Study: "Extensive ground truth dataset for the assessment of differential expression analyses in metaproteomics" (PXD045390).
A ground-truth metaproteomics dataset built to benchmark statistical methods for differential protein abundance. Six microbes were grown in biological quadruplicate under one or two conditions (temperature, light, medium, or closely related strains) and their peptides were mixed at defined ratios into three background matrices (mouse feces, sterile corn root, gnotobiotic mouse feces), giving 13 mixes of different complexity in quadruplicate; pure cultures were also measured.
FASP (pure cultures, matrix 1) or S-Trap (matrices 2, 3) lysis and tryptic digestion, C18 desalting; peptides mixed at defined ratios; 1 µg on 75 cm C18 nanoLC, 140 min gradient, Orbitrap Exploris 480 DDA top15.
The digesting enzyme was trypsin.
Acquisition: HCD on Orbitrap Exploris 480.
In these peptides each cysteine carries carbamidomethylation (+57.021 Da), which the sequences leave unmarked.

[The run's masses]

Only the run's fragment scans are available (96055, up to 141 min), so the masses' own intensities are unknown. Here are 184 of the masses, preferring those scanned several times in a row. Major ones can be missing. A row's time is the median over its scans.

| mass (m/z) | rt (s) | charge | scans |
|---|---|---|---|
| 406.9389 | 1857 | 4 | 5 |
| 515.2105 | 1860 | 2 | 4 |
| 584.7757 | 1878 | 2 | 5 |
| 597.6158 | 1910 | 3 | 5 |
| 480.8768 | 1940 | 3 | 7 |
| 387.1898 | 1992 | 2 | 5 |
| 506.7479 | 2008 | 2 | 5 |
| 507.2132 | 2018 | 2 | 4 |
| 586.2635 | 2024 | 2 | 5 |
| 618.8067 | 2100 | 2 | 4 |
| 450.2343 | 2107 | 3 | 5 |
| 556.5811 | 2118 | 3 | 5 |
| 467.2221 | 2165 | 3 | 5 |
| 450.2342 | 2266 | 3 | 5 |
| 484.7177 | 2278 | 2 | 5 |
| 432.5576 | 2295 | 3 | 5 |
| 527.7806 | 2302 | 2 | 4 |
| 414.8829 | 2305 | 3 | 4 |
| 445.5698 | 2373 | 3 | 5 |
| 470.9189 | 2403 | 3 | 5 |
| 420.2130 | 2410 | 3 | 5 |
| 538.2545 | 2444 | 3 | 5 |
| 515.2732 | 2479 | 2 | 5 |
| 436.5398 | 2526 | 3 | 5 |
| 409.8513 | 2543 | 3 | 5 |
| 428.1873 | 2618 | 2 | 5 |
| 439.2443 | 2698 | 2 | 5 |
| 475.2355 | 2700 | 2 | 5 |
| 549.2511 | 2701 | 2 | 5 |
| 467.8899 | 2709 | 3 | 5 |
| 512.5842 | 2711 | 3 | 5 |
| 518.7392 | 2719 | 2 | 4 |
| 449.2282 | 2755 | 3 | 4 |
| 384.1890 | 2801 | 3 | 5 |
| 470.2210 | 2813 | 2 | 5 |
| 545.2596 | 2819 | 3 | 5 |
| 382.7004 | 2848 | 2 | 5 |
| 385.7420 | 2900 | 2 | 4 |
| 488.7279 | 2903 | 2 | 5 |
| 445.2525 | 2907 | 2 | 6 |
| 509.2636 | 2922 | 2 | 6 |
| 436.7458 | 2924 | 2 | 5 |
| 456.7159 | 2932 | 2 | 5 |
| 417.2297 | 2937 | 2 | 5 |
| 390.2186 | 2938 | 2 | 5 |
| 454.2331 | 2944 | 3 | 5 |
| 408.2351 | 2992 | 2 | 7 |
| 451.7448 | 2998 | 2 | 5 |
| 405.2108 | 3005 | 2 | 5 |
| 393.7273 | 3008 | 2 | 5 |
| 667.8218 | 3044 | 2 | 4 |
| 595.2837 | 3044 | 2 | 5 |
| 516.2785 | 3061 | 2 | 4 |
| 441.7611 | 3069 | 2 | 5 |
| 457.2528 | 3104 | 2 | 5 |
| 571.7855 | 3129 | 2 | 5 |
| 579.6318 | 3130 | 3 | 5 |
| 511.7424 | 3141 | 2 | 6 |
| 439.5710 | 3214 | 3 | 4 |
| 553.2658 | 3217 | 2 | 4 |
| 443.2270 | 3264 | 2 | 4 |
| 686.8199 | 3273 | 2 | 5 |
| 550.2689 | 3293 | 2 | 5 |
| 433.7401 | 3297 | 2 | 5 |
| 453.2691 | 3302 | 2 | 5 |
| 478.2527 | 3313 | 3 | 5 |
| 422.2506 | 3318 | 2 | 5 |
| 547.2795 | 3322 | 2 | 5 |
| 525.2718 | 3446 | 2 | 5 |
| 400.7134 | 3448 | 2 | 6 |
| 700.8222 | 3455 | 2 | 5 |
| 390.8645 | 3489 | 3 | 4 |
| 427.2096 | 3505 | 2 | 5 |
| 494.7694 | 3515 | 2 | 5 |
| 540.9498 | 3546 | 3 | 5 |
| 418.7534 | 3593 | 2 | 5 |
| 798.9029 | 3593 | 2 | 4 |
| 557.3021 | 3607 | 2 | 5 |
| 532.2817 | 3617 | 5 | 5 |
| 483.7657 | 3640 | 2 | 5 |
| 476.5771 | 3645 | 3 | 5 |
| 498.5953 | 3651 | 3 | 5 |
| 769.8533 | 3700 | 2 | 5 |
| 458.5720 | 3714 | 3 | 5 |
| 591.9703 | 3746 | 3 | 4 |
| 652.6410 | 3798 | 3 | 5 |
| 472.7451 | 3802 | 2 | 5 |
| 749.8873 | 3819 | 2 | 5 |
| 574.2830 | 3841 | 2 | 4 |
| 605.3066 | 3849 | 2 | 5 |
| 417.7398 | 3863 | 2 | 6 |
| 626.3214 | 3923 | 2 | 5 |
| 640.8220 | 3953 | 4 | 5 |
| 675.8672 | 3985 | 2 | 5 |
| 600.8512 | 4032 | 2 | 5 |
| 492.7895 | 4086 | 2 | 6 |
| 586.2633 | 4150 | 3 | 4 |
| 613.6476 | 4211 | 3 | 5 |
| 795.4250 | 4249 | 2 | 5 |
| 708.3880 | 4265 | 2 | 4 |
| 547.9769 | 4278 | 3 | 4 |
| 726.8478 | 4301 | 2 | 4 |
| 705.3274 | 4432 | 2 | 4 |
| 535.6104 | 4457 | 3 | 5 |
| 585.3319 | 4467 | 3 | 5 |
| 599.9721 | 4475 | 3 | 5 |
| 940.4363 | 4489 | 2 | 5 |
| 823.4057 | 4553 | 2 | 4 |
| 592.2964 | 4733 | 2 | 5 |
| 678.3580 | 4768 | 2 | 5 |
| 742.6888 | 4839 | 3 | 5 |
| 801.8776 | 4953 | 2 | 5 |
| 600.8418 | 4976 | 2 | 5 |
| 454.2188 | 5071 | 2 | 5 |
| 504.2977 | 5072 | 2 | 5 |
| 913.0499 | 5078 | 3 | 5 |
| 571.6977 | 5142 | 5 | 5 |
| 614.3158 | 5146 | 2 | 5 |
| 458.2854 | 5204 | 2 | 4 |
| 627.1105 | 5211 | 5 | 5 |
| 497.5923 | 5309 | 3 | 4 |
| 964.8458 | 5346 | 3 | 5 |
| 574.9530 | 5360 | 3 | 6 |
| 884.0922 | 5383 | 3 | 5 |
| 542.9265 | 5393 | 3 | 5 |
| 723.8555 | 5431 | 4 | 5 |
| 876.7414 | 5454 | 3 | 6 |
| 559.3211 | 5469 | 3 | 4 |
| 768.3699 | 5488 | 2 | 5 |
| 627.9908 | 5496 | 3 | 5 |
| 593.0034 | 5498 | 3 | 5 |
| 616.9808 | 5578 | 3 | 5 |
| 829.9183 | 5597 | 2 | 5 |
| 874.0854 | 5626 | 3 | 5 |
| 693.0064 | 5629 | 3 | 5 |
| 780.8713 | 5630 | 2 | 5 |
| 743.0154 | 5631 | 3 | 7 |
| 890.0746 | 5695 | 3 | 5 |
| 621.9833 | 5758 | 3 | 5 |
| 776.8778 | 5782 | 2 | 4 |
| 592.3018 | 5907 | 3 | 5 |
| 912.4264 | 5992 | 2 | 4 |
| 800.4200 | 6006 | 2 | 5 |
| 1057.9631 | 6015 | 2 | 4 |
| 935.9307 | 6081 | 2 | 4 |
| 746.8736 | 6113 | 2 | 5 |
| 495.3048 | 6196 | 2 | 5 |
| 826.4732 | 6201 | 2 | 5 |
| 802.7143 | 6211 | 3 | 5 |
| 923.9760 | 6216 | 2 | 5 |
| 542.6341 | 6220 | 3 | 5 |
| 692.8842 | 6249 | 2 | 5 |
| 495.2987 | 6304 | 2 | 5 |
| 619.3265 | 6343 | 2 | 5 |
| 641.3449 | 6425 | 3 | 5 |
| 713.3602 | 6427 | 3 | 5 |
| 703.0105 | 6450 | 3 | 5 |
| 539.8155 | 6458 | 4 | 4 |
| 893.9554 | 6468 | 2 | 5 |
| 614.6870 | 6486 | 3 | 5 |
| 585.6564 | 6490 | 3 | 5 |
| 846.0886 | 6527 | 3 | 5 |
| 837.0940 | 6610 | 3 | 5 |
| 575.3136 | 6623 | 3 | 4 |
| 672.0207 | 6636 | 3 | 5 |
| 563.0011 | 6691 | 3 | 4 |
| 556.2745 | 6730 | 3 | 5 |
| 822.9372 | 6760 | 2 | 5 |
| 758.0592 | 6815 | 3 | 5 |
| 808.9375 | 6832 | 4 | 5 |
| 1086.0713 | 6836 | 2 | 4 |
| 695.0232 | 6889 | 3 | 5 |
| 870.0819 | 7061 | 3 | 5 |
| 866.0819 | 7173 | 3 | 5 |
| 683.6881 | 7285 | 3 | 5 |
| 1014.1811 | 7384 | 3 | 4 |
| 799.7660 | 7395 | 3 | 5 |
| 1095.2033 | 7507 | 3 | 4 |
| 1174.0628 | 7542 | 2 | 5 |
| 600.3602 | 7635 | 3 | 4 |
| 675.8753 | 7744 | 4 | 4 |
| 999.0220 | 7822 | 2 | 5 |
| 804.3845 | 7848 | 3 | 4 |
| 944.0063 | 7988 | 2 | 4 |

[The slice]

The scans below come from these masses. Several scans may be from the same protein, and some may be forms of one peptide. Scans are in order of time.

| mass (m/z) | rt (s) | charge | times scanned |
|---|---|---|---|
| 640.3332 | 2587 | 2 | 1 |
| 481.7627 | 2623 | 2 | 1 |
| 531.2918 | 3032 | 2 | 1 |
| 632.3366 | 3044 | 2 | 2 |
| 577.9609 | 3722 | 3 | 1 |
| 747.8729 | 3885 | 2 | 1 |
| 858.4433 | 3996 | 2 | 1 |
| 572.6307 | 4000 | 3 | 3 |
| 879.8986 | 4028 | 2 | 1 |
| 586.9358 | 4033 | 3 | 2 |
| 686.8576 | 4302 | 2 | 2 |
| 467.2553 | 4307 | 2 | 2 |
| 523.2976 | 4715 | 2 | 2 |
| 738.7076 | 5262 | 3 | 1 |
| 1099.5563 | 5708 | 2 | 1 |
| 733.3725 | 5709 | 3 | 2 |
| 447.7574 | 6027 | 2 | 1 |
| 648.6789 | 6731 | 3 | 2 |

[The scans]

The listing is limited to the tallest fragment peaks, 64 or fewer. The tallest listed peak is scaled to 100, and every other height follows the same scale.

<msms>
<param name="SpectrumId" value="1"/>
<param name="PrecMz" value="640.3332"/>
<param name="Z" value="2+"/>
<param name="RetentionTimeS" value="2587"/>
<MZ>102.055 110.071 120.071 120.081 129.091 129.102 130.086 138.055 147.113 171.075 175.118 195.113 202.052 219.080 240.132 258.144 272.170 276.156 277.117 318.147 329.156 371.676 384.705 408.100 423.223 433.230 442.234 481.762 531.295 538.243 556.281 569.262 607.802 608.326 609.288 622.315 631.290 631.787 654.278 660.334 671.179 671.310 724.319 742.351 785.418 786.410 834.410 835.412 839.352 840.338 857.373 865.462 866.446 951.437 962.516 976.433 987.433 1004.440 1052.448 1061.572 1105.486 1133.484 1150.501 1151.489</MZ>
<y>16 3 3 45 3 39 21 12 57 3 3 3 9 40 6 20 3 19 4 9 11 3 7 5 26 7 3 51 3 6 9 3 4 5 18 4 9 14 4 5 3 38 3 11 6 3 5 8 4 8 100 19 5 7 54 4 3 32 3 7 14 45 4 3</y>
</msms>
Proposed peptide: AM[Oxidation]VPPHINAGTR
Estimated confidence: good, 90%
Close rivals: none close
Source protein: Elongation factor P (efp, Q1MAF5, Rhizobium johnstonii)
Interpreted peaks:
  110.071 immonium H
  175.118 y1
  219.080 b2
  318.147 b3
  384.705 y7(2+)
  433.230 y8(2+)
  481.762 y9(2+)
  531.295 y10(2+)
  865.462 y8
  962.516 y9
  1061.572 y10
Likely interfering peptide: RGDINDADFEK [z=2] - y1 147.113, y2 276.156, b3 329.156, y3 423.223, b5 556.281, y5 609.288, b6 671.310, b7 742.351, b8 857.373, y8 951.437, b9 1004.440, b10 1133.484

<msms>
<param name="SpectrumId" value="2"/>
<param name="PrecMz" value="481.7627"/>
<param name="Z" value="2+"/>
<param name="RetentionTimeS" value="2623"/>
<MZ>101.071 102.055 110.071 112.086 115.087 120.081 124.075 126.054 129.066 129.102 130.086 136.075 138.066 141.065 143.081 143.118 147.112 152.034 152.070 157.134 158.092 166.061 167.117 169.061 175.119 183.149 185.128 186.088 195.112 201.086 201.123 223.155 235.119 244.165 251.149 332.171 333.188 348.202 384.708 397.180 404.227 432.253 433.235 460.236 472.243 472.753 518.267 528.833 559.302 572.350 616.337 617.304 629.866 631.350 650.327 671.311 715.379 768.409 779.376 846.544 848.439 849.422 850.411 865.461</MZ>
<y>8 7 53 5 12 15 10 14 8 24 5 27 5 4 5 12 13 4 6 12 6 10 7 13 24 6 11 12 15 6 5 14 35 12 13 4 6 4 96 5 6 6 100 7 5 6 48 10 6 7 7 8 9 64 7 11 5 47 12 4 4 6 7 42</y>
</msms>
Against scan 1, this peptide measures about 317.14 Da lighter. The peaks in common include scan 1's y1, y7(2+), y8 and y8(2+).
Proposed peptide: PPHINAGTR
Estimated confidence: firm, 99%
Close rivals: none close
Source protein: Elongation factor P (efp, Q1MAF5, Rhizobium johnstonii)
Interpreted peaks:
  101.071 internal AG-28
  110.071 immonium H
  112.086 immonium R-17
  129.066 internal AG
  158.092 y1-17
  167.117 a2
  175.119 y1
  186.088 internal NA
  195.112 b2
  223.155 internal HI-28
  235.119 internal PH
  251.149 internal HI
  332.171 b3
  333.188 y3
  348.202 internal PHI
  384.708 y7(2+)
  404.227 y4
  433.235 y8(2+)
  472.753 p-18(2+)
  518.267 y5
  559.302 b5
  631.350 y6
  768.409 y7
  848.439 y8-17
  865.461 y8

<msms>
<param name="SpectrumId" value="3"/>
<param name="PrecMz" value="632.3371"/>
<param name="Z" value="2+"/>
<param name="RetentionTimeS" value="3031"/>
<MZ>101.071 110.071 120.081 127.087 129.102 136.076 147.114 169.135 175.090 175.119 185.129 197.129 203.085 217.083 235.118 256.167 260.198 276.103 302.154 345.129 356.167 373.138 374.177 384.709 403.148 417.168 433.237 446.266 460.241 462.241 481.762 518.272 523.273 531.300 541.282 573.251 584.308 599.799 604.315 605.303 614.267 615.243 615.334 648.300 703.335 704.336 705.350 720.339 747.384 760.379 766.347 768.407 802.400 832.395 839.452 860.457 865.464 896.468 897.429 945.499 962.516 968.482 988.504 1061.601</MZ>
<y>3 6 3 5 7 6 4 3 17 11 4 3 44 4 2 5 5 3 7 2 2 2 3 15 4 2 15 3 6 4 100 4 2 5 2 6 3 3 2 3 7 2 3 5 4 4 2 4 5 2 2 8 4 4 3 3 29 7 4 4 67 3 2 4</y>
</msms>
Against scan 1, the neutral mass is about 15.99 Da lighter. The peaks in common include that scan's y1, y7(2+), y8, y8(2+), y9, y9(2+) and y10(2+). Shifted by that mass: that scan's b2 to 203.085, b3 to 302.154.
Proposed peptide: AMVPPHINAGTR
Estimated confidence: firm, 99%
Close rivals: none close
Source protein: Elongation factor P (efp, Q1MAF5, Rhizobium johnstonii)
Interpreted peaks:
  110.071 immonium H
  169.135 internal VP-28
  175.090 a2
  175.119 y1
  197.129 internal VP
  203.085 b2
  235.118 internal PH
  302.154 b3
  384.709 y7(2+)
  433.237 y8(2+)
  481.762 y9(2+)
  518.272 y5
  531.300 y10(2+)
  768.407 y7
  860.457 b8
  865.464 y8
  945.499 y9-17
  962.516 y9
  988.504 b10
  1061.601 y10

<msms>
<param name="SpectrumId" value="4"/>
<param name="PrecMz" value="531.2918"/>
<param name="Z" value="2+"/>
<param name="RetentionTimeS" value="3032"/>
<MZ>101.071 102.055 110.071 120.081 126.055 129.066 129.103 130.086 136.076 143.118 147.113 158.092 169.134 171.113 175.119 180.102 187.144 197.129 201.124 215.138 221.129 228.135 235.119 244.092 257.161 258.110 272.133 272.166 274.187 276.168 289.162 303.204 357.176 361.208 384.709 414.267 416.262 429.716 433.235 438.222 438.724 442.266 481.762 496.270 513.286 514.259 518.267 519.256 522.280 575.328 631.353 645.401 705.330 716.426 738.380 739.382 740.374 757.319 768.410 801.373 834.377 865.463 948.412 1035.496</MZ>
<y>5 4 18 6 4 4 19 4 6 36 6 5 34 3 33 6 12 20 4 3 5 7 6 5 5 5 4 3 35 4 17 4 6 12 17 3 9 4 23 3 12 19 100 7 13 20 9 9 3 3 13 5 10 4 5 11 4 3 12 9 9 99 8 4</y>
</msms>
Against scan 2, the neutral mass is about 99.06 Da heavier. Recurring here: scan 2's y1, y5, y6, y7, y7(2+), y8 and y8(2+).
Proposed peptide: VPPHINAGTR
Estimated confidence: good, 90%
Close rivals: none close
Source protein: Elongation factor P (efp, Q1MAF5, Rhizobium johnstonii)
Interpreted peaks:
  101.071 internal AG-28
  110.071 immonium H
  129.066 internal AG
  158.092 y1-17
  169.134 a2
  175.119 y1
  197.129 b2
  228.135 internal IN
  235.119 internal PH
  276.168 y2
  384.709 y7(2+)
  433.235 y8(2+)
  481.762 y9(2+)
  518.267 y5
  631.353 y6
  768.410 y7
  865.463 y8

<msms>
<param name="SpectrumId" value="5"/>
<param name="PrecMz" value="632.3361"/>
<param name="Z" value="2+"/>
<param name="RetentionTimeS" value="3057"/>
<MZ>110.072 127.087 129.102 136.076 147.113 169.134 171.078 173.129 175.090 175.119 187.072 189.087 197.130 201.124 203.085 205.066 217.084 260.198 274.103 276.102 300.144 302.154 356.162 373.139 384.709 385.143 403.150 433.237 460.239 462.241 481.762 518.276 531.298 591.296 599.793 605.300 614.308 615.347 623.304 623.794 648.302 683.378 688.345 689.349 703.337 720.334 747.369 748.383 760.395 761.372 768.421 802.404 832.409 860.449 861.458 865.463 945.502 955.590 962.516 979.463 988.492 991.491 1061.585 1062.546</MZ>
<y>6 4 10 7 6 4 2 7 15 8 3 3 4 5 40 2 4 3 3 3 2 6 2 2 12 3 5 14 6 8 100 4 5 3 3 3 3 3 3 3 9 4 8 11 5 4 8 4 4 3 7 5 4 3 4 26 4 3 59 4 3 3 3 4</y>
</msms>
Same precursor as scan 3 and at about the same time. The peaks in common include that scan's y7, y7(2+), y8, y8(2+), y9, y9(2+), y10 and y10(2+).
Proposed peptide: AMVPPHINAGTR
Estimated confidence: firm, 99%
Close rivals: none close
Source protein: Elongation factor P (efp, Q1MAF5, Rhizobium johnstonii)
Interpreted peaks:
  110.072 immonium H
  169.134 internal VP-28
  175.090 a2
  175.119 y1
  197.130 internal VP
  203.085 b2
  302.154 b3
  384.709 y7(2+)
  433.237 y8(2+)
  481.762 y9(2+)
  518.276 y5
  531.298 y10(2+)
  768.421 y7
  860.449 b8
  861.458 b8+i
  865.463 y8
  945.502 y9-17
  962.516 y9
  988.492 b10
  1061.585 y10

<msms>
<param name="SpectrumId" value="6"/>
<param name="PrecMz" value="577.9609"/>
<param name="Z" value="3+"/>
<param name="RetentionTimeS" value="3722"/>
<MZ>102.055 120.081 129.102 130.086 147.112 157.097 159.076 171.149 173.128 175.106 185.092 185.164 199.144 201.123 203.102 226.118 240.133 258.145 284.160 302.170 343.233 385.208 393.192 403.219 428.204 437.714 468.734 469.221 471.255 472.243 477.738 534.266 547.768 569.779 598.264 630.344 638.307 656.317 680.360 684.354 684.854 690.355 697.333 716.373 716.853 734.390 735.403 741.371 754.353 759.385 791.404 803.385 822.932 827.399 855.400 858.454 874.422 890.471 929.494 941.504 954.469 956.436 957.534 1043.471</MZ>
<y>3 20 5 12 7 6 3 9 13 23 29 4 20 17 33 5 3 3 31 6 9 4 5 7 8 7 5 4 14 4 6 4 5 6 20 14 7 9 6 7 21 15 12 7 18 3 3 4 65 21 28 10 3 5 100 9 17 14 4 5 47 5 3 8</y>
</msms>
Proposed peptide: M[Oxidation]RPAPSFAVEGETPVK
Estimated confidence: good, 90%
Close rivals: none close
Source protein: Phenylalanine--tRNA ligase beta subunit (pheT, Q1MMP2, Rhizobium johnstonii)
Interpreted peaks:
  102.055 immonium E
  120.081 immonium F
  129.102 y1-18
  130.086 y1-17
  147.112 y1
  343.233 y3
  393.192 b7-18(2+)
  437.714 b8(2+)
  630.344 y6
  638.307 b6-18
  656.317 b6
  741.371 y7-18
  759.385 y7
  803.385 b7
  858.454 y8
  874.422 b8
  929.494 y9

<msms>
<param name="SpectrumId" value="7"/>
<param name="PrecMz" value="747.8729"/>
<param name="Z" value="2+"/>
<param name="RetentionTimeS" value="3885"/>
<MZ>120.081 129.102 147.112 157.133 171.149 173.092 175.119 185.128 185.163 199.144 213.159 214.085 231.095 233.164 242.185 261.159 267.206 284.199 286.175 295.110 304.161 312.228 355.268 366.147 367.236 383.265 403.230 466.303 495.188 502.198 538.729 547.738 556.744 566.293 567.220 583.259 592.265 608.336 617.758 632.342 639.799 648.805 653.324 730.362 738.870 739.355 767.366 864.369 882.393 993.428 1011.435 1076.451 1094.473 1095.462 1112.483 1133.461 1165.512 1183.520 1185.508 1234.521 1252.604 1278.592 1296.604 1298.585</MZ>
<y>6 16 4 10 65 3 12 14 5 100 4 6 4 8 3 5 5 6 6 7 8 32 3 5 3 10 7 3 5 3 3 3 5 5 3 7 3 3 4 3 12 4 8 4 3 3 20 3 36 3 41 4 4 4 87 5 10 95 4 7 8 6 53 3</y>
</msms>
Proposed peptide: VVIATEDNSYVER
Estimated confidence: firm, 99%
Close rivals: none close
Source protein: Elongation factor P (efp, Q1MAF5, Rhizobium johnstonii)
Interpreted peaks:
  157.133 internal IA-28
  171.149 a2
  173.092 internal AT
  175.119 y1
  185.128 internal IA
  185.163 internal VI-28
  199.144 b2
  213.159 internal VI
  231.095 internal TE
  284.199 internal VIA
  286.175 internal IAT
  304.161 y2
  312.228 b3
  355.268 a4
  383.265 b4
  403.230 y3
  466.303 b5-18
  547.738 y9-18(2+)
  556.744 y9(2+)
  566.293 y4
  583.259 y10-18(2+)
  592.265 y10(2+)
  639.799 y11-18(2+)
  648.805 y11(2+)
  653.324 y5
  738.870 p-18(2+)
  739.355 p-17(2+)
  767.366 y6
  882.393 y7
  993.428 y8-18
  1011.435 y8
  1094.473 y9-18
  1095.462 y9-17
  1112.483 y9
  1165.512 y10-18
  1183.520 y10
  1278.592 y11-18
  1296.604 y11
Likely interfering peptide: FLTGPDDASFCHK [z=2] - y1 147.112, b2 261.159, y7 864.369, y9 1076.451, y10 1133.461, y11 1234.521

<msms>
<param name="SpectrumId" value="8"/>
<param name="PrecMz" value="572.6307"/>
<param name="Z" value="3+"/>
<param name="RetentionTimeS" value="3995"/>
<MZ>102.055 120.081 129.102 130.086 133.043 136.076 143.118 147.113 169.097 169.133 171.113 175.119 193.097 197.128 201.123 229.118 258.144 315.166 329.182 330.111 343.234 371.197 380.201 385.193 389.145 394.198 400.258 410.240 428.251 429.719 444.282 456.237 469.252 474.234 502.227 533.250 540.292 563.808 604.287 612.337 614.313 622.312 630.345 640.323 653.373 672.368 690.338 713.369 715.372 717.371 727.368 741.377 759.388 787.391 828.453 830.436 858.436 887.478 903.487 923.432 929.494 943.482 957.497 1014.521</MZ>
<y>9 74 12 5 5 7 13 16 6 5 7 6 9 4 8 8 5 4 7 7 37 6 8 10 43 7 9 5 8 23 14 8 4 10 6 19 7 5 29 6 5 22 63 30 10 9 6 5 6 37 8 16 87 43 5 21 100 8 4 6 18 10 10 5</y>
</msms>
Against scan 6, this peptide measures about 15.99 Da lighter. Shared peaks include that scan's y1, y3, y6, y7 and y9. Shifted by that mass, divided by the ion's charge: scan 6's b6 to 640.323, b7 to 787.391, b8 to 858.436, b8(2+) to 429.719.
Proposed peptide: MRPAPSFAVEGETPVK
Estimated confidence: firm, 99%
Close rivals: none close
Source protein: Phenylalanine--tRNA ligase beta subunit (pheT, Q1MMP2, Rhizobium johnstonii)
Interpreted peaks:
  102.055 immonium E
  120.081 immonium F
  129.102 y1-18
  130.086 y1-17
  143.118 internal AV-28
  147.113 y1
  169.097 internal PA
  169.133 internal PV-28
  171.113 internal AV
  197.128 internal PV
  201.123 internal VE-28
  229.118 internal VE
  343.234 y3
  380.201 y7(2+)
  385.193 b7-18(2+)
  394.198 b7(2+)
  429.719 b8(2+)
  444.282 y4
  456.237 b4
  612.337 y6-18
  622.312 b6-18
  630.345 y6
  640.323 b6
  741.377 y7-18
  759.388 y7
  787.391 b7
  830.436 a8
  858.436 b8
  929.494 y9
  957.497 b9
Likely interfering peptide: IRTGETGIDAI [z=2] - b7 715.372, b8 828.453, b9 943.482, b10 1014.521

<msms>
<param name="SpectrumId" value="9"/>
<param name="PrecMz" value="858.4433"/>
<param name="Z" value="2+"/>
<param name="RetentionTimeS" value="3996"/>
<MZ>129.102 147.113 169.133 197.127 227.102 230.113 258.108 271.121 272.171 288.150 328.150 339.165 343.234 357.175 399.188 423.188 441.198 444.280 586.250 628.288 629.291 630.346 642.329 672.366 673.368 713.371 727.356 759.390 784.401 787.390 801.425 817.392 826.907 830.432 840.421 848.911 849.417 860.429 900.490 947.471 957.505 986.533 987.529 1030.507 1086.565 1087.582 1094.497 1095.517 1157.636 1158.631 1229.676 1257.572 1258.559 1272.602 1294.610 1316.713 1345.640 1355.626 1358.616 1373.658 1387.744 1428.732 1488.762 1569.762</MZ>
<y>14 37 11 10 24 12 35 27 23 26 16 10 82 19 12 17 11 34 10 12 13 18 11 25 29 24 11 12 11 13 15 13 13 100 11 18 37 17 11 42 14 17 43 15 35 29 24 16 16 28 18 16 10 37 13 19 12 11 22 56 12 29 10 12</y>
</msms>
The same neutral mass as scan 8, in a different charge state and at about the same time. Recurring here: that scan's b7, b9, y1, y3, y4, y6 and y7.
Proposed peptide: MRPAPSFAVEGETPVK
Estimated confidence: good, 90%
Close rivals: none close
Source protein: Phenylalanine--tRNA ligase beta subunit (pheT, Q1MMP2, Rhizobium johnstonii)
Interpreted peaks:
  129.102 y1-18
  147.113 y1
  271.121 b2-17
  288.150 b2
  328.150 internal ETP
  343.234 y3
  357.175 internal AVEG
  444.280 y4
  628.288 b12-17(2+)
  630.346 y6
  727.356 b14-17(2+)
  759.390 y7
  784.401 y15-17(2+)
  787.390 b7
  840.421 b8-18
  957.505 b9
  1272.602 b12
  1355.626 b13-18
  1373.658 b13
  1428.732 y14
  1569.762 b15

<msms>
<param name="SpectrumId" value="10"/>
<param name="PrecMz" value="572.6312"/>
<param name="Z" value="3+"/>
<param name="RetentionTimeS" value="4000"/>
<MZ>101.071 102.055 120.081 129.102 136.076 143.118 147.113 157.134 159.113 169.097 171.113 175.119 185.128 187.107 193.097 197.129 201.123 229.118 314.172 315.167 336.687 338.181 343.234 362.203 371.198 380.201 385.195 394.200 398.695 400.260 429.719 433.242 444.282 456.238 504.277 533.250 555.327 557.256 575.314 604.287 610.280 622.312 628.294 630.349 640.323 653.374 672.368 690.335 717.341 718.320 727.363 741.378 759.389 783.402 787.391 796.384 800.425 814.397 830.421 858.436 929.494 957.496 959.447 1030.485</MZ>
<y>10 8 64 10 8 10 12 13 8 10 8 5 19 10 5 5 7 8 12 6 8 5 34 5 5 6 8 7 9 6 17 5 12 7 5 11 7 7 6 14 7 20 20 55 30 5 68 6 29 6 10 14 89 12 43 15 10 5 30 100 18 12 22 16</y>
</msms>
Same neutral mass as scan 9, at another charge and at about the same time. Recurring here: that scan's b7, b9, y1, y3, y4, y6 and y7.
Proposed peptide: MRPAPSFAVEGETPVK
Estimated confidence: firm, 99%
Close rivals: none close
Source protein: Phenylalanine--tRNA ligase beta subunit (pheT, Q1MMP2, Rhizobium johnstonii)
Interpreted peaks:
  102.055 immonium E
  120.081 immonium F
  129.102 y1-18
  143.118 internal AV-28
  147.113 y1
  169.097 internal PA
  171.113 internal AV
  197.129 internal PV
  201.123 internal VE-28
  229.118 internal VE
  343.234 y3
  380.201 y7(2+)
  394.200 b7(2+)
  429.719 b8(2+)
  444.282 y4
  456.238 b4
  622.312 b6-18
  628.294 b12-17(2+)
  630.349 y6
  640.323 b6
  741.378 y7-18
  759.389 y7
  787.391 b7
  858.436 b8
  929.494 y9
  957.496 b9

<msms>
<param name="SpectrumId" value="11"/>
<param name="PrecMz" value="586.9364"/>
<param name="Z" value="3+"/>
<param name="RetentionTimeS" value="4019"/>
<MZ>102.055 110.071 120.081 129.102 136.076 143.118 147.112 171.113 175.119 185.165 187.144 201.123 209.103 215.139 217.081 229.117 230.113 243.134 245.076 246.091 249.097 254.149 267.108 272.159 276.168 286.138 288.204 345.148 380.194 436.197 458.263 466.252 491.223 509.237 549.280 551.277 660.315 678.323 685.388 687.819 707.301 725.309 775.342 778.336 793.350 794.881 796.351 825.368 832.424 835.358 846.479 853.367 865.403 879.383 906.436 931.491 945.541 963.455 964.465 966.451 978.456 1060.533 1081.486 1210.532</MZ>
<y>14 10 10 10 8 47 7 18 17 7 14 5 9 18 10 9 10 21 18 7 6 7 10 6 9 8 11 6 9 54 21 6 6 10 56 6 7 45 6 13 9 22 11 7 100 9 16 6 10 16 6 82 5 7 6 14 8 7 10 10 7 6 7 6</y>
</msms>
Proposed peptide: EHLETDAGLDEICTR
Estimated confidence: firm, 99%
Close rivals: none close
Source protein: Phenylalanine--tRNA ligase beta subunit (pheT, Q1MMP2, Rhizobium johnstonii)
Interpreted peaks:
  102.055 a1
  110.071 immonium H
  143.118 internal GL-28
  171.113 internal GL
  175.119 y1
  201.123 internal LD-28
  217.081 internal TD
  229.117 internal LD
  245.076 internal DE
  249.097 b2-18
  267.108 b2
  276.168 y2
  286.138 internal GLD
  380.194 b3
  436.197 y3
  491.223 b4-18
  509.237 b4
  549.280 y4
  660.315 y5-18
  678.323 y5
  707.301 b6-18
  725.309 b6
  775.342 y6-18
  778.336 b7-18
  793.350 y6
  796.351 b7
  825.368 a8
  835.358 b8-18
  853.367 b8
  906.436 y7
  963.455 y8
  966.451 b9
  1081.486 b10
  1210.532 b11
Likely interfering peptide: IEVM[Oxidation]NIPVDK [z=2] - y1 147.112, b2 243.134, y4 458.263, y6 685.388, y7 832.424, y8 931.491, y9 1060.533

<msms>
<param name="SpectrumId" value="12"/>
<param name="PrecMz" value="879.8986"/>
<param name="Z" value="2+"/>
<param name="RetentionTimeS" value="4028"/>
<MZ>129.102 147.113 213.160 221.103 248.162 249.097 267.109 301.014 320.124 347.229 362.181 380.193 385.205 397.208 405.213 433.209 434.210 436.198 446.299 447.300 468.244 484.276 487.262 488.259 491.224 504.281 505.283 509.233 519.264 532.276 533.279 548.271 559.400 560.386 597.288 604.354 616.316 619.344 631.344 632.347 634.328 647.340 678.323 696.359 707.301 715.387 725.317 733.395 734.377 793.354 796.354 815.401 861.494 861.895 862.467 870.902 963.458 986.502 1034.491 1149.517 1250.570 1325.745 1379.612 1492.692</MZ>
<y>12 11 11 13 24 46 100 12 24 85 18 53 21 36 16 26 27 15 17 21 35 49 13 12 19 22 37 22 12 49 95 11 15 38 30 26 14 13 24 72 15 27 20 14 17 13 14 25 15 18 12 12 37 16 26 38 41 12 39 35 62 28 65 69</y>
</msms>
The same neutral mass as scan 11, at another charge and at about the same time. The peaks in common include scan 11's b3, b4, b6, b7, y3, y5, y6 and y8.
Proposed peptide: EHLETDAGLDEICTR
Estimated confidence: firm, 99%
Close rivals: none close
Source protein: Phenylalanine--tRNA ligase beta subunit (pheT, Q1MMP2, Rhizobium johnstonii)
Interpreted peaks:
  249.097 b2-18
  267.109 b2
  362.181 b3-18
  380.193 b3
  436.198 y3
  491.224 b4-18
  509.233 b4
  678.323 y5
  707.301 b6-18
  725.317 b6
  793.354 y6
  796.354 b7
  870.902 p-18(2+)
  963.458 y8
  1034.491 y9
  1149.517 y10
  1250.570 y11
  1379.612 y12
  1492.692 y13

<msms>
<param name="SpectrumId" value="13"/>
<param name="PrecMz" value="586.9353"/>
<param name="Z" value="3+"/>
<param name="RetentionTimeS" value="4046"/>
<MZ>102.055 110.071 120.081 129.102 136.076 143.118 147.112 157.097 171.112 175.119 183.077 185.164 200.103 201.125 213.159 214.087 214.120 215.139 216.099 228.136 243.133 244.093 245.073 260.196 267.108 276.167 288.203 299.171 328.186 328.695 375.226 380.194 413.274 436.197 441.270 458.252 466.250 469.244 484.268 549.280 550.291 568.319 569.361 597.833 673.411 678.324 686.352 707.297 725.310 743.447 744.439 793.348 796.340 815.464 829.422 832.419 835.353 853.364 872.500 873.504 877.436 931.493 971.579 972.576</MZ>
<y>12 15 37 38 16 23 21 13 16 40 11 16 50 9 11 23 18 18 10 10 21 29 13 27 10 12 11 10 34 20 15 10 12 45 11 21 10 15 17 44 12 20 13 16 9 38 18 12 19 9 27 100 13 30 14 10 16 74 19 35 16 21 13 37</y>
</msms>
Same neutral mass as scan 12, at another charge and at about the same time. The peaks in common include that scan's b2, b3, b6, b7, y3, y5 and y6.
Proposed peptide: EHLETDAGLDEICTR
Estimated confidence: firm, 99%
Close rivals: none close
Source protein: Phenylalanine--tRNA ligase beta subunit (pheT, Q1MMP2, Rhizobium johnstonii)
Interpreted peaks:
  102.055 a1
  110.071 immonium H
  175.119 y1
  244.093 internal DAG
  267.108 b2
  276.167 y2
  380.194 b3
  436.197 y3
  549.280 y4
  678.324 y5
  707.297 b6-18
  725.310 b6
  793.348 y6
  796.340 b7
  835.353 b8-18
  853.364 b8

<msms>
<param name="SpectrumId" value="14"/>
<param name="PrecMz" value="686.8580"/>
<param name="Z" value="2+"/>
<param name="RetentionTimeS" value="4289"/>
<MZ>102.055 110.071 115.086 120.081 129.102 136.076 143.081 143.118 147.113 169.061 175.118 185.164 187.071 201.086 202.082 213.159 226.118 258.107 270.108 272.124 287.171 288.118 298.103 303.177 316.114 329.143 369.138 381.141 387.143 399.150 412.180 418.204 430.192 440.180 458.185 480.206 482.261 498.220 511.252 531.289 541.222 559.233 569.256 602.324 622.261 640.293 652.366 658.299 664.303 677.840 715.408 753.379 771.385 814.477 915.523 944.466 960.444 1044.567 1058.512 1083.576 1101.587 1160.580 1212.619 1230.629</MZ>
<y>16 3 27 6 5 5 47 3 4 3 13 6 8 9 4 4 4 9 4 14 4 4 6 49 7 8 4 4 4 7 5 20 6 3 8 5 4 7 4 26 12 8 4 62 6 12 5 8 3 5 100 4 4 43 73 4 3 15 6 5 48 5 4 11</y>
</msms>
Proposed peptide: AAEGETVLALDQR
Estimated confidence: firm, 99%
Close rivals: none close
Source protein: Phenylalanine--tRNA ligase beta subunit (pheT, Q1MMP2, Rhizobium johnstonii)
Interpreted peaks:
  102.055 immonium E
  115.086 a2
  143.081 b2
  169.061 internal EG-18
  175.118 y1
  185.164 internal VL-28
  187.071 internal EG
  201.086 internal AE
  213.159 internal VL
  258.107 internal AEG
  270.108 internal GET-18
  272.124 b3
  288.118 internal GET
  298.103 internal EGE-18
  303.177 y2
  316.114 internal EGE
  329.143 b4
  418.204 y3
  430.192 a5
  440.180 b5-18
  458.185 b5
  531.289 y4
  541.222 b6-18
  559.233 b6
  602.324 y5
  640.293 b7-18
  658.299 b7
  715.408 y6
  753.379 b8-18
  771.385 b8
  814.477 y7
  915.523 y8
  1044.567 y9
  1083.576 y10-18
  1101.587 y10
  1212.619 y11-18
  1230.629 y11
Likely interfering peptide: SGGLNEYGIATYK [z=2] - y1 147.113, b3 202.082, y4 482.261, y6 652.366, y8 944.466, y9 1058.512

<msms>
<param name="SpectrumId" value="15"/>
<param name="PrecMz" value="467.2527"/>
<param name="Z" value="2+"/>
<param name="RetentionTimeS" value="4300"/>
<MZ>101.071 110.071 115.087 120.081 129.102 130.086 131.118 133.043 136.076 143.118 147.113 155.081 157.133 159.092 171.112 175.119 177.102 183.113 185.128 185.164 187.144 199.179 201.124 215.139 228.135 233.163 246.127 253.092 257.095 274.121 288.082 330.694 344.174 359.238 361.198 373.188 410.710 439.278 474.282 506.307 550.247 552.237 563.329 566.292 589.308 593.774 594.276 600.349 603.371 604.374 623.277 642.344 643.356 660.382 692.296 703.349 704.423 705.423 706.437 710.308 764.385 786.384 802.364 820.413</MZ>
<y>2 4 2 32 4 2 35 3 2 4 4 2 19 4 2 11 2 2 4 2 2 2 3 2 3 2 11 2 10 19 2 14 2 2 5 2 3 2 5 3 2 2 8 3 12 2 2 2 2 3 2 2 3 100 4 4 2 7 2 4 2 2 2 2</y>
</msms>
Proposed peptide: LCPGFALR
Estimated confidence: firm, 99%
Close rivals: none close
Source protein: Phenylalanine--tRNA ligase beta subunit (pheT, Q1MMP2, Rhizobium johnstonii)
Interpreted peaks:
  120.081 immonium F
  133.043 immonium C(cam)
  155.081 internal PG
  175.119 y1
  246.127 a2
  274.121 b2
  330.694 y6(2+)
  359.238 y3
  373.188 internal PGFA
  410.710 y7(2+)
  506.307 y4
  563.329 y5
  643.356 y6-17
  660.382 y6
  820.413 y7
Likely interfering peptide: AIDHDASVDLWR [z=3] - b2 185.128, y2 361.198, y3 474.282, b5 552.237, y4 589.308, b6 623.277, b7 710.308

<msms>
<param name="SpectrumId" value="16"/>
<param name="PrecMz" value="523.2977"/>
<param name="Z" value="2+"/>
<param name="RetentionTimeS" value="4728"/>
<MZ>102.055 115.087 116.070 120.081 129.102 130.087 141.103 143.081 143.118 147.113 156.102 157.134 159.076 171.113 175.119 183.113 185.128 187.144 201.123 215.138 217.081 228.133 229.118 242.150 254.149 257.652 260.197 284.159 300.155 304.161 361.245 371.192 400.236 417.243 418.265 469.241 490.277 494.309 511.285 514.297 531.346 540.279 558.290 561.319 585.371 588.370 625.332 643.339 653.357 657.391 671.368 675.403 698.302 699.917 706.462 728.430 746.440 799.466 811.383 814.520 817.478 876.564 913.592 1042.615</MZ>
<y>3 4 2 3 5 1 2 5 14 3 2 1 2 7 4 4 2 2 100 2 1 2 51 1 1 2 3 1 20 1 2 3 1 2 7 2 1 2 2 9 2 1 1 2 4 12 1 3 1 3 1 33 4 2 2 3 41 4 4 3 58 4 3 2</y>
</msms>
Proposed peptide: DLAASGLGTLK
Estimated confidence: firm, 99%
Close rivals: none close
Source protein: Phenylalanine--tRNA ligase beta subunit (pheT, Q1MMP2, Rhizobium johnstonii)
Interpreted peaks:
  115.087 internal AA-28
  129.102 y1-18
  130.087 y1-17
  143.081 internal AA
  147.113 y1
  157.134 internal LA-28
  159.076 internal AS
  185.128 internal LA
  187.144 internal TL-28
  201.123 a2
  215.138 internal TL
  229.118 b2
  260.197 y2
  300.155 b3
  361.245 y3
  371.192 b4
  400.236 y9-18(2+)
  418.265 y4
  514.297 p-18(2+)
  531.346 y5
  588.370 y6
  657.391 y7-18
  675.403 y7
  728.430 y8-18
  746.440 y8
  799.466 y9-18
  817.478 y9
Likely interfering peptide: AVGLVLPHLK [z=2] - b2 171.113, b3 228.133, y4 494.309, y6 706.462, y8 876.564

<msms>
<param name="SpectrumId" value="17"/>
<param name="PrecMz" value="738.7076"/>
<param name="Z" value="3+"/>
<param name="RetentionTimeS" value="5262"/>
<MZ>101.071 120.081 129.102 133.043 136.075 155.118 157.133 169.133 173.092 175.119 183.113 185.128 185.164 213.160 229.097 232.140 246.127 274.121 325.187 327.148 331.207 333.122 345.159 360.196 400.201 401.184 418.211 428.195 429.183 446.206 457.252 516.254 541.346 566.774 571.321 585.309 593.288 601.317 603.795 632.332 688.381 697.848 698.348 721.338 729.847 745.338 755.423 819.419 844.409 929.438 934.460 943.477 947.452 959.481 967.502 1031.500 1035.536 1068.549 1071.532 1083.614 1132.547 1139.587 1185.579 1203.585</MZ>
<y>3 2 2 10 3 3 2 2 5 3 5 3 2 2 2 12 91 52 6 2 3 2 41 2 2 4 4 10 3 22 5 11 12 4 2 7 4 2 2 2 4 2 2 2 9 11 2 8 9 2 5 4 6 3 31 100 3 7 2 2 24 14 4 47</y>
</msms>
Proposed peptide: VLM[Oxidation]VDTGSGAPVQVVCGAPNAR
Estimated confidence: good, 90%
Close rivals: none close
Source protein: Phenylalanine--tRNA ligase beta subunit (pheT, Q1MMP2, Rhizobium johnstonii)
Interpreted peaks:
  101.071 immonium Q
  133.043 immonium C(cam)
  175.119 y1
  185.164 a2
  213.160 b2
  360.196 b3
  457.252 y4
  585.309 y6
  745.338 y7
  844.409 y8
  929.438 b10-18
  943.477 y9
  947.452 b10
  1071.532 y10
Likely interfering peptide: CIATPDMM[Oxidation]PLVGR [z=2] - y2 232.140, b2 274.121, y3 331.207, b3 345.159, b4 446.206, y5 541.346, y6 688.381, y7 819.419, y9 1031.500, y10 1132.547, y11 1203.585

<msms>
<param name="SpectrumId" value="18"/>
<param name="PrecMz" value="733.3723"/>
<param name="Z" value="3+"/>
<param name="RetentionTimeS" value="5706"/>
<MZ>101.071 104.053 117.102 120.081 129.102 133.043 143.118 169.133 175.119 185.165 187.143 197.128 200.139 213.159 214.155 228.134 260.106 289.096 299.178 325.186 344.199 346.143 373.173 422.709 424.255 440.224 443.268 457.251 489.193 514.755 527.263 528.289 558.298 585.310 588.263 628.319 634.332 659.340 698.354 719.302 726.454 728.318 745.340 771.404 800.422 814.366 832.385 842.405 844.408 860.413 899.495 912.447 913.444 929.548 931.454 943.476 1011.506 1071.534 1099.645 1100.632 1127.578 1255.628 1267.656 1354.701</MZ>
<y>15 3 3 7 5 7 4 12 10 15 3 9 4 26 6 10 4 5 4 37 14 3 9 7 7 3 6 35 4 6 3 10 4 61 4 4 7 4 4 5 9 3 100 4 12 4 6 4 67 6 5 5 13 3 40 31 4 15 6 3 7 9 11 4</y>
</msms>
Compared with scan 17, this peptide measures about 16.01 Da lighter. Shared peaks include scan 17's b2, y1, y4, y6, y7, y8, y9 and y10. Shifted by that mass: that scan's b3 to 344.199, b10 to 931.454.
Proposed peptide: VLMVDTGSGAPVQVVCGAPNAR
Estimated confidence: firm, 99%
Close rivals: none close
Source protein: Phenylalanine--tRNA ligase beta subunit (pheT, Q1MMP2, Rhizobium johnstonii)
Interpreted peaks:
  101.071 immonium Q
  104.053 immonium M
  133.043 immonium C(cam)
  169.133 internal PV-28
  175.119 y1
  185.165 a2
  197.128 internal PV
  200.139 internal VQ-28
  213.159 b2
  228.134 internal VQ
  260.106 internal VC
  289.096 internal CGA
  325.186 internal PVQ
  344.199 b3
  346.143 internal MVD
  373.173 y7(2+)
  422.709 y8(2+)
  424.255 internal PVQV
  440.224 y4-17
  443.268 b4
  457.251 y4
  528.289 y5
  558.298 b5
  585.310 y6
  634.332 y12(2+)
  659.340 b6
  698.354 y14(2+)
  728.318 y7-17
  745.340 y7
  842.405 b9-18
  844.408 y8
  860.413 b9
  913.444 b10-18
  931.454 b10
  943.476 y9
  1071.534 y10
  1127.578 b12
  1255.628 b13
  1267.656 y12
  1354.701 b14

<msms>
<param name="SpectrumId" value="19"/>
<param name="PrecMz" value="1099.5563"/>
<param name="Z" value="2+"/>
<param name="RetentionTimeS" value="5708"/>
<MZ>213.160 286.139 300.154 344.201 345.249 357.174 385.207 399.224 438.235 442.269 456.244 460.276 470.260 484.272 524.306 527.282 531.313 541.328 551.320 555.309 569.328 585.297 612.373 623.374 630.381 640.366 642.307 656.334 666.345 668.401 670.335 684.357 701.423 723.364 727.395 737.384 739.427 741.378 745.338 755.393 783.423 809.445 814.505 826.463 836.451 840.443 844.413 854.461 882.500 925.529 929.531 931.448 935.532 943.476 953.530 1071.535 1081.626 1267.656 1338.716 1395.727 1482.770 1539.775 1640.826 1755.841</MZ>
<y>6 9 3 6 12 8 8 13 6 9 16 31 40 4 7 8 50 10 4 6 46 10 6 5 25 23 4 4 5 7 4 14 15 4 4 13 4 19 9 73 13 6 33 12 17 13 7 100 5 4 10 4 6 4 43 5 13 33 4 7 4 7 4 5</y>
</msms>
Same neutral mass as scan 18, at another charge and at about the same time. The peaks in common include that scan's b2, b3, b10, y7, y8, y9, y10 and y12.
Proposed peptide: VLMVDTGSGAPVQVVCGAPNAR
Estimated confidence: good, 90%
Close rivals: none close
Source protein: Phenylalanine--tRNA ligase beta subunit (pheT, Q1MMP2, Rhizobium johnstonii)
Interpreted peaks:
  213.160 b2
  344.201 b3
  745.338 y7
  844.413 y8
  931.448 b10
  943.476 y9
  1071.535 y10
  1267.656 y12
  1338.716 y13
  1395.727 y14
  1482.770 y15
  1539.775 y16
  1640.826 y17
  1755.841 y18

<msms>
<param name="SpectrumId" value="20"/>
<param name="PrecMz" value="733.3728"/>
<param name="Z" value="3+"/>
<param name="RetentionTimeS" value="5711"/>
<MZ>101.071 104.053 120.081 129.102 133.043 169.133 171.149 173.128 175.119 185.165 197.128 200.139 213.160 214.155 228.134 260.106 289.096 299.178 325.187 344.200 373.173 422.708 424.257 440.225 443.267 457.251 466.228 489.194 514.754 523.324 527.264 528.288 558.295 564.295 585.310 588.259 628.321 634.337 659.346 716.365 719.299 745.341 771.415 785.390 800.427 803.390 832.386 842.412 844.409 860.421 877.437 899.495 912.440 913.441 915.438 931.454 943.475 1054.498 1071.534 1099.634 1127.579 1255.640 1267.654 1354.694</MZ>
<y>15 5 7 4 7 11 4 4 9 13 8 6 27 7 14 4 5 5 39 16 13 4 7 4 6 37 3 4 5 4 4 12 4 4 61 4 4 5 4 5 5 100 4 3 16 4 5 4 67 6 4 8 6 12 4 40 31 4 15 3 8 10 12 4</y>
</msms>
Same neutral mass as scan 19, in a different charge state and at about the same time. Recurring here: scan 19's b2, b3, b10, y7, y8, y9, y10 and y12.
Proposed peptide: VLMVDTGSGAPVQVVCGAPNAR
Estimated confidence: firm, 99%
Close rivals: none close
Source protein: Phenylalanine--tRNA ligase beta subunit (pheT, Q1MMP2, Rhizobium johnstonii)
Interpreted peaks:
  101.071 immonium Q
  104.053 immonium M
  133.043 immonium C(cam)
  169.133 internal PV-28
  175.119 y1
  185.165 a2
  197.128 internal PV
  200.139 internal VQ-28
  213.160 b2
  228.134 internal VQ
  260.106 internal VC
  289.096 internal CGA
  325.187 internal PVQ
  344.200 b3
  373.173 y7(2+)
  422.708 y8(2+)
  424.257 internal PVQV
  440.225 y4-17
  443.267 b4
  457.251 y4
  523.324 internal PVQVV
  528.288 y5
  558.295 b5
  585.310 y6
  634.337 y12(2+)
  659.346 b6
  716.365 b7
  745.341 y7
  785.390 b8-18
  803.390 b8
  842.412 b9-18
  844.409 y8
  860.421 b9
  913.441 b10-18
  931.454 b10
  943.475 y9
  1071.534 y10
  1127.579 b12
  1255.640 b13
  1267.654 y12
  1354.694 b14

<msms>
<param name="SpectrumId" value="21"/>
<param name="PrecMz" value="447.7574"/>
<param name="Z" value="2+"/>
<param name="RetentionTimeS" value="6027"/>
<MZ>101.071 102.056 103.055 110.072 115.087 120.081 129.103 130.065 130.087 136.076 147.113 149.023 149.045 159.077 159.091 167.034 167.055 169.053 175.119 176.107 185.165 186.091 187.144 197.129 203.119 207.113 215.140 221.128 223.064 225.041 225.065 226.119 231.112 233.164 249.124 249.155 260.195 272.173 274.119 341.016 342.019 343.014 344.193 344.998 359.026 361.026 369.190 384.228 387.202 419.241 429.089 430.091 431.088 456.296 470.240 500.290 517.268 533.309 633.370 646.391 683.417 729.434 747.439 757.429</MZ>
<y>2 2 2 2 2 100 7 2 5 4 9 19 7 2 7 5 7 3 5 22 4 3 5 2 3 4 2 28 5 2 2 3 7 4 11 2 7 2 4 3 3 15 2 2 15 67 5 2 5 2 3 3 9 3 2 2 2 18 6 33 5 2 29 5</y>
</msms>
Proposed peptide: FTLSWLK
Estimated confidence: good, 85%
Close rivals: none close
Source protein: Phenylalanine--tRNA ligase beta subunit (pheT, Q1MMP2, Rhizobium johnstonii)
Interpreted peaks:
  120.081 immonium F
  129.103 y1-18
  130.087 y1-17
  147.113 y1
  159.091 immonium W
  187.144 internal TL-28
  197.129 internal TL-18
  215.140 internal TL
  221.128 a2
  231.112 b2-18
  249.124 b2
  260.195 y2
  274.119 internal SW
  344.193 b3-18
  369.190 internal LSW-18
  387.202 internal LSW
  500.290 internal LSWL
  533.309 y4
  646.391 y5
  729.434 y6-18
  747.439 y6

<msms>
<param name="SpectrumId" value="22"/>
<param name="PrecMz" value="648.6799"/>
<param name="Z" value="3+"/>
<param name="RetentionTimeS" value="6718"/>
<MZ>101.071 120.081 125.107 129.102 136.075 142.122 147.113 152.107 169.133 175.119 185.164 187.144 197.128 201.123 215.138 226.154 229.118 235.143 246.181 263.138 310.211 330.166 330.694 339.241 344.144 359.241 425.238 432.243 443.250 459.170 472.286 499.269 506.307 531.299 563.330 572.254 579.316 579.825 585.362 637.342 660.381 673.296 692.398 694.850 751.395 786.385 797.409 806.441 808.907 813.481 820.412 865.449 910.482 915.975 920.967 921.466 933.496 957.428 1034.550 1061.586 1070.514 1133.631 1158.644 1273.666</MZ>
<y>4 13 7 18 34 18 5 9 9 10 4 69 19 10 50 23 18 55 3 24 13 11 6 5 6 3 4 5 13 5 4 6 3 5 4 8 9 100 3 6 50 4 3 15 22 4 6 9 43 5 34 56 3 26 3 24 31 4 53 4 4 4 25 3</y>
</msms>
Relative to scan 15, the neutral mass is about 1010.53 Da heavier. The peaks in common include that scan's y1, y3, y4, y5, y6, y6(2+) and y7. Shifted by that mass, divided by the ion's charge: scan 15's y7(2+) to 915.975 (y16(2+) here).
Proposed peptide: LTLDLDDPKLCPGFALR
Estimated confidence: firm, 99%
Close rivals: none close
Source protein: Phenylalanine--tRNA ligase beta subunit (pheT, Q1MMP2, Rhizobium johnstonii)
Interpreted peaks:
  120.081 immonium F
  175.119 y1
  187.144 a2
  197.128 b2-18
  201.123 internal LD-28
  215.138 b2
  226.154 internal PK
  229.118 internal LD
  310.211 b3-18
  330.166 internal TLD
  330.694 y6(2+)
  339.241 internal PKL
  344.144 internal DLD
  359.241 y3
  425.238 b4-18
  443.250 b4
  459.170 internal DLDD
  499.269 internal PKLC
  506.307 y4
  531.299 y9(2+)
  563.330 y5
  579.825 y10(2+)
  637.342 y11(2+)
  660.381 y6
  694.850 y12(2+)
  751.395 y13(2+)
  786.385 b7
  808.907 y14(2+)
  820.412 y7
  865.449 y15(2+)
  915.975 y16(2+)
  933.496 y8
  1061.586 y9
  1158.644 y10
  1273.666 y11
Likely interfering peptide: YVLDNLFGEVK [z=2] - y1 147.113, y2 246.181, b2 263.138, y4 432.243, y5 579.316, y6 692.398, y7 806.441, y8 921.466, y9 1034.550

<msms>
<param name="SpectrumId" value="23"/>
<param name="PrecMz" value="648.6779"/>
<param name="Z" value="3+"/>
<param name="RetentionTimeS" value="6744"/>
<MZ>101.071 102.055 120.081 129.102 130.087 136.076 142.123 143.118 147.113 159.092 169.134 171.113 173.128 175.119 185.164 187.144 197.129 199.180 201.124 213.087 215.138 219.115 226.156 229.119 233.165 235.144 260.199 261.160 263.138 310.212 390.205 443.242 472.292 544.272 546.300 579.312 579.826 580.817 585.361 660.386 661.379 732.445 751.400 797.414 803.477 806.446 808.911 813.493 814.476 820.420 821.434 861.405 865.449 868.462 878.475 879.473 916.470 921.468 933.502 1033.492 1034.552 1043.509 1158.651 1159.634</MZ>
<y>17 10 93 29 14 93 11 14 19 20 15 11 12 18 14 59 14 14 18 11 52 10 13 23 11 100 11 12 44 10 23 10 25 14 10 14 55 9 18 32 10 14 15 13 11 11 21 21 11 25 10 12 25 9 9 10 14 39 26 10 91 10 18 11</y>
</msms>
The same precursor as scan 22 and at about the same time. Shared peaks include scan 22's y6, y7, y8, y10, y10(2+), y13(2+), y14(2+) and y15(2+).
Proposed peptide: LTLDLDDPKLCPGFALR
Estimated confidence: firm, 99%
Close rivals: none close
Source protein: Phenylalanine--tRNA ligase beta subunit (pheT, Q1MMP2, Rhizobium johnstonii)
Interpreted peaks:
  120.081 immonium F
  175.119 y1
  187.144 a2
  197.129 b2-18
  215.138 b2
  310.212 b3-18
  443.242 b4
  546.300 y5-17
  579.826 y10(2+)
  660.386 y6
  751.400 y13(2+)
  808.911 y14(2+)
  820.420 y7
  865.449 y15(2+)
  916.470 y8-17
  933.502 y8
  1158.651 y10

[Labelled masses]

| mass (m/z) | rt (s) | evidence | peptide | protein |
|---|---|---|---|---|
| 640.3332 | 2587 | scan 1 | AM[Oxidation]VPPHINAGTR | efp |
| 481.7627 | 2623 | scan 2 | PPHINAGTR | efp |
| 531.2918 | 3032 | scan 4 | VPPHINAGTR | efp |
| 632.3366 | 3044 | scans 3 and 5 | AMVPPHINAGTR | efp |
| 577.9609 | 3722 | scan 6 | M[Oxidation]RPAPSFAVEGETPVK | pheT |
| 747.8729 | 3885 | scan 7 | VVIATEDNSYVER | efp |
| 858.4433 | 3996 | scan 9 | MRPAPSFAVEGETPVK | pheT |
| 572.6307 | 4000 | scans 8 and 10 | MRPAPSFAVEGETPVK | pheT |
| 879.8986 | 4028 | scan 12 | EHLETDAGLDEICTR | pheT |
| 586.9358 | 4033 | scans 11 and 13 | EHLETDAGLDEICTR | pheT |
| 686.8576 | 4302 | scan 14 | AAEGETVLALDQR | pheT |
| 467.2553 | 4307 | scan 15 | LCPGFALR | pheT |
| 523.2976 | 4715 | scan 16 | DLAASGLGTLK | pheT |
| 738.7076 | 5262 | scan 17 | VLM[Oxidation]VDTGSGAPVQVVCGAPNAR | pheT |
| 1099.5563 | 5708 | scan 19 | VLMVDTGSGAPVQVVCGAPNAR | pheT |
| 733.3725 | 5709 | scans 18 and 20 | VLMVDTGSGAPVQVVCGAPNAR | pheT |
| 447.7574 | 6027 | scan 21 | FTLSWLK | pheT |
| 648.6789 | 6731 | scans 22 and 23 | LTLDLDDPKLCPGFALR | pheT |

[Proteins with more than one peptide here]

- Scans 1, 2, 3, 4, 5 and 7: 4 peptides of Elongation factor P (efp, Q1MAF5, Rhizobium johnstonii). These scans cover residues 162-186 of its 189 residues.
- Scans 6, 8, 9, 10, 11, 12, 13, 14, 15, 16, 17, 18, 19, 20, 21, 22 and 23: 8 peptides of Phenylalanine--tRNA ligase beta subunit (pheT, Q1MMP2, Rhizobium johnstonii). These scans cover residues 3-24, 63-84, 178-221 and 282-294 of its 807 residues.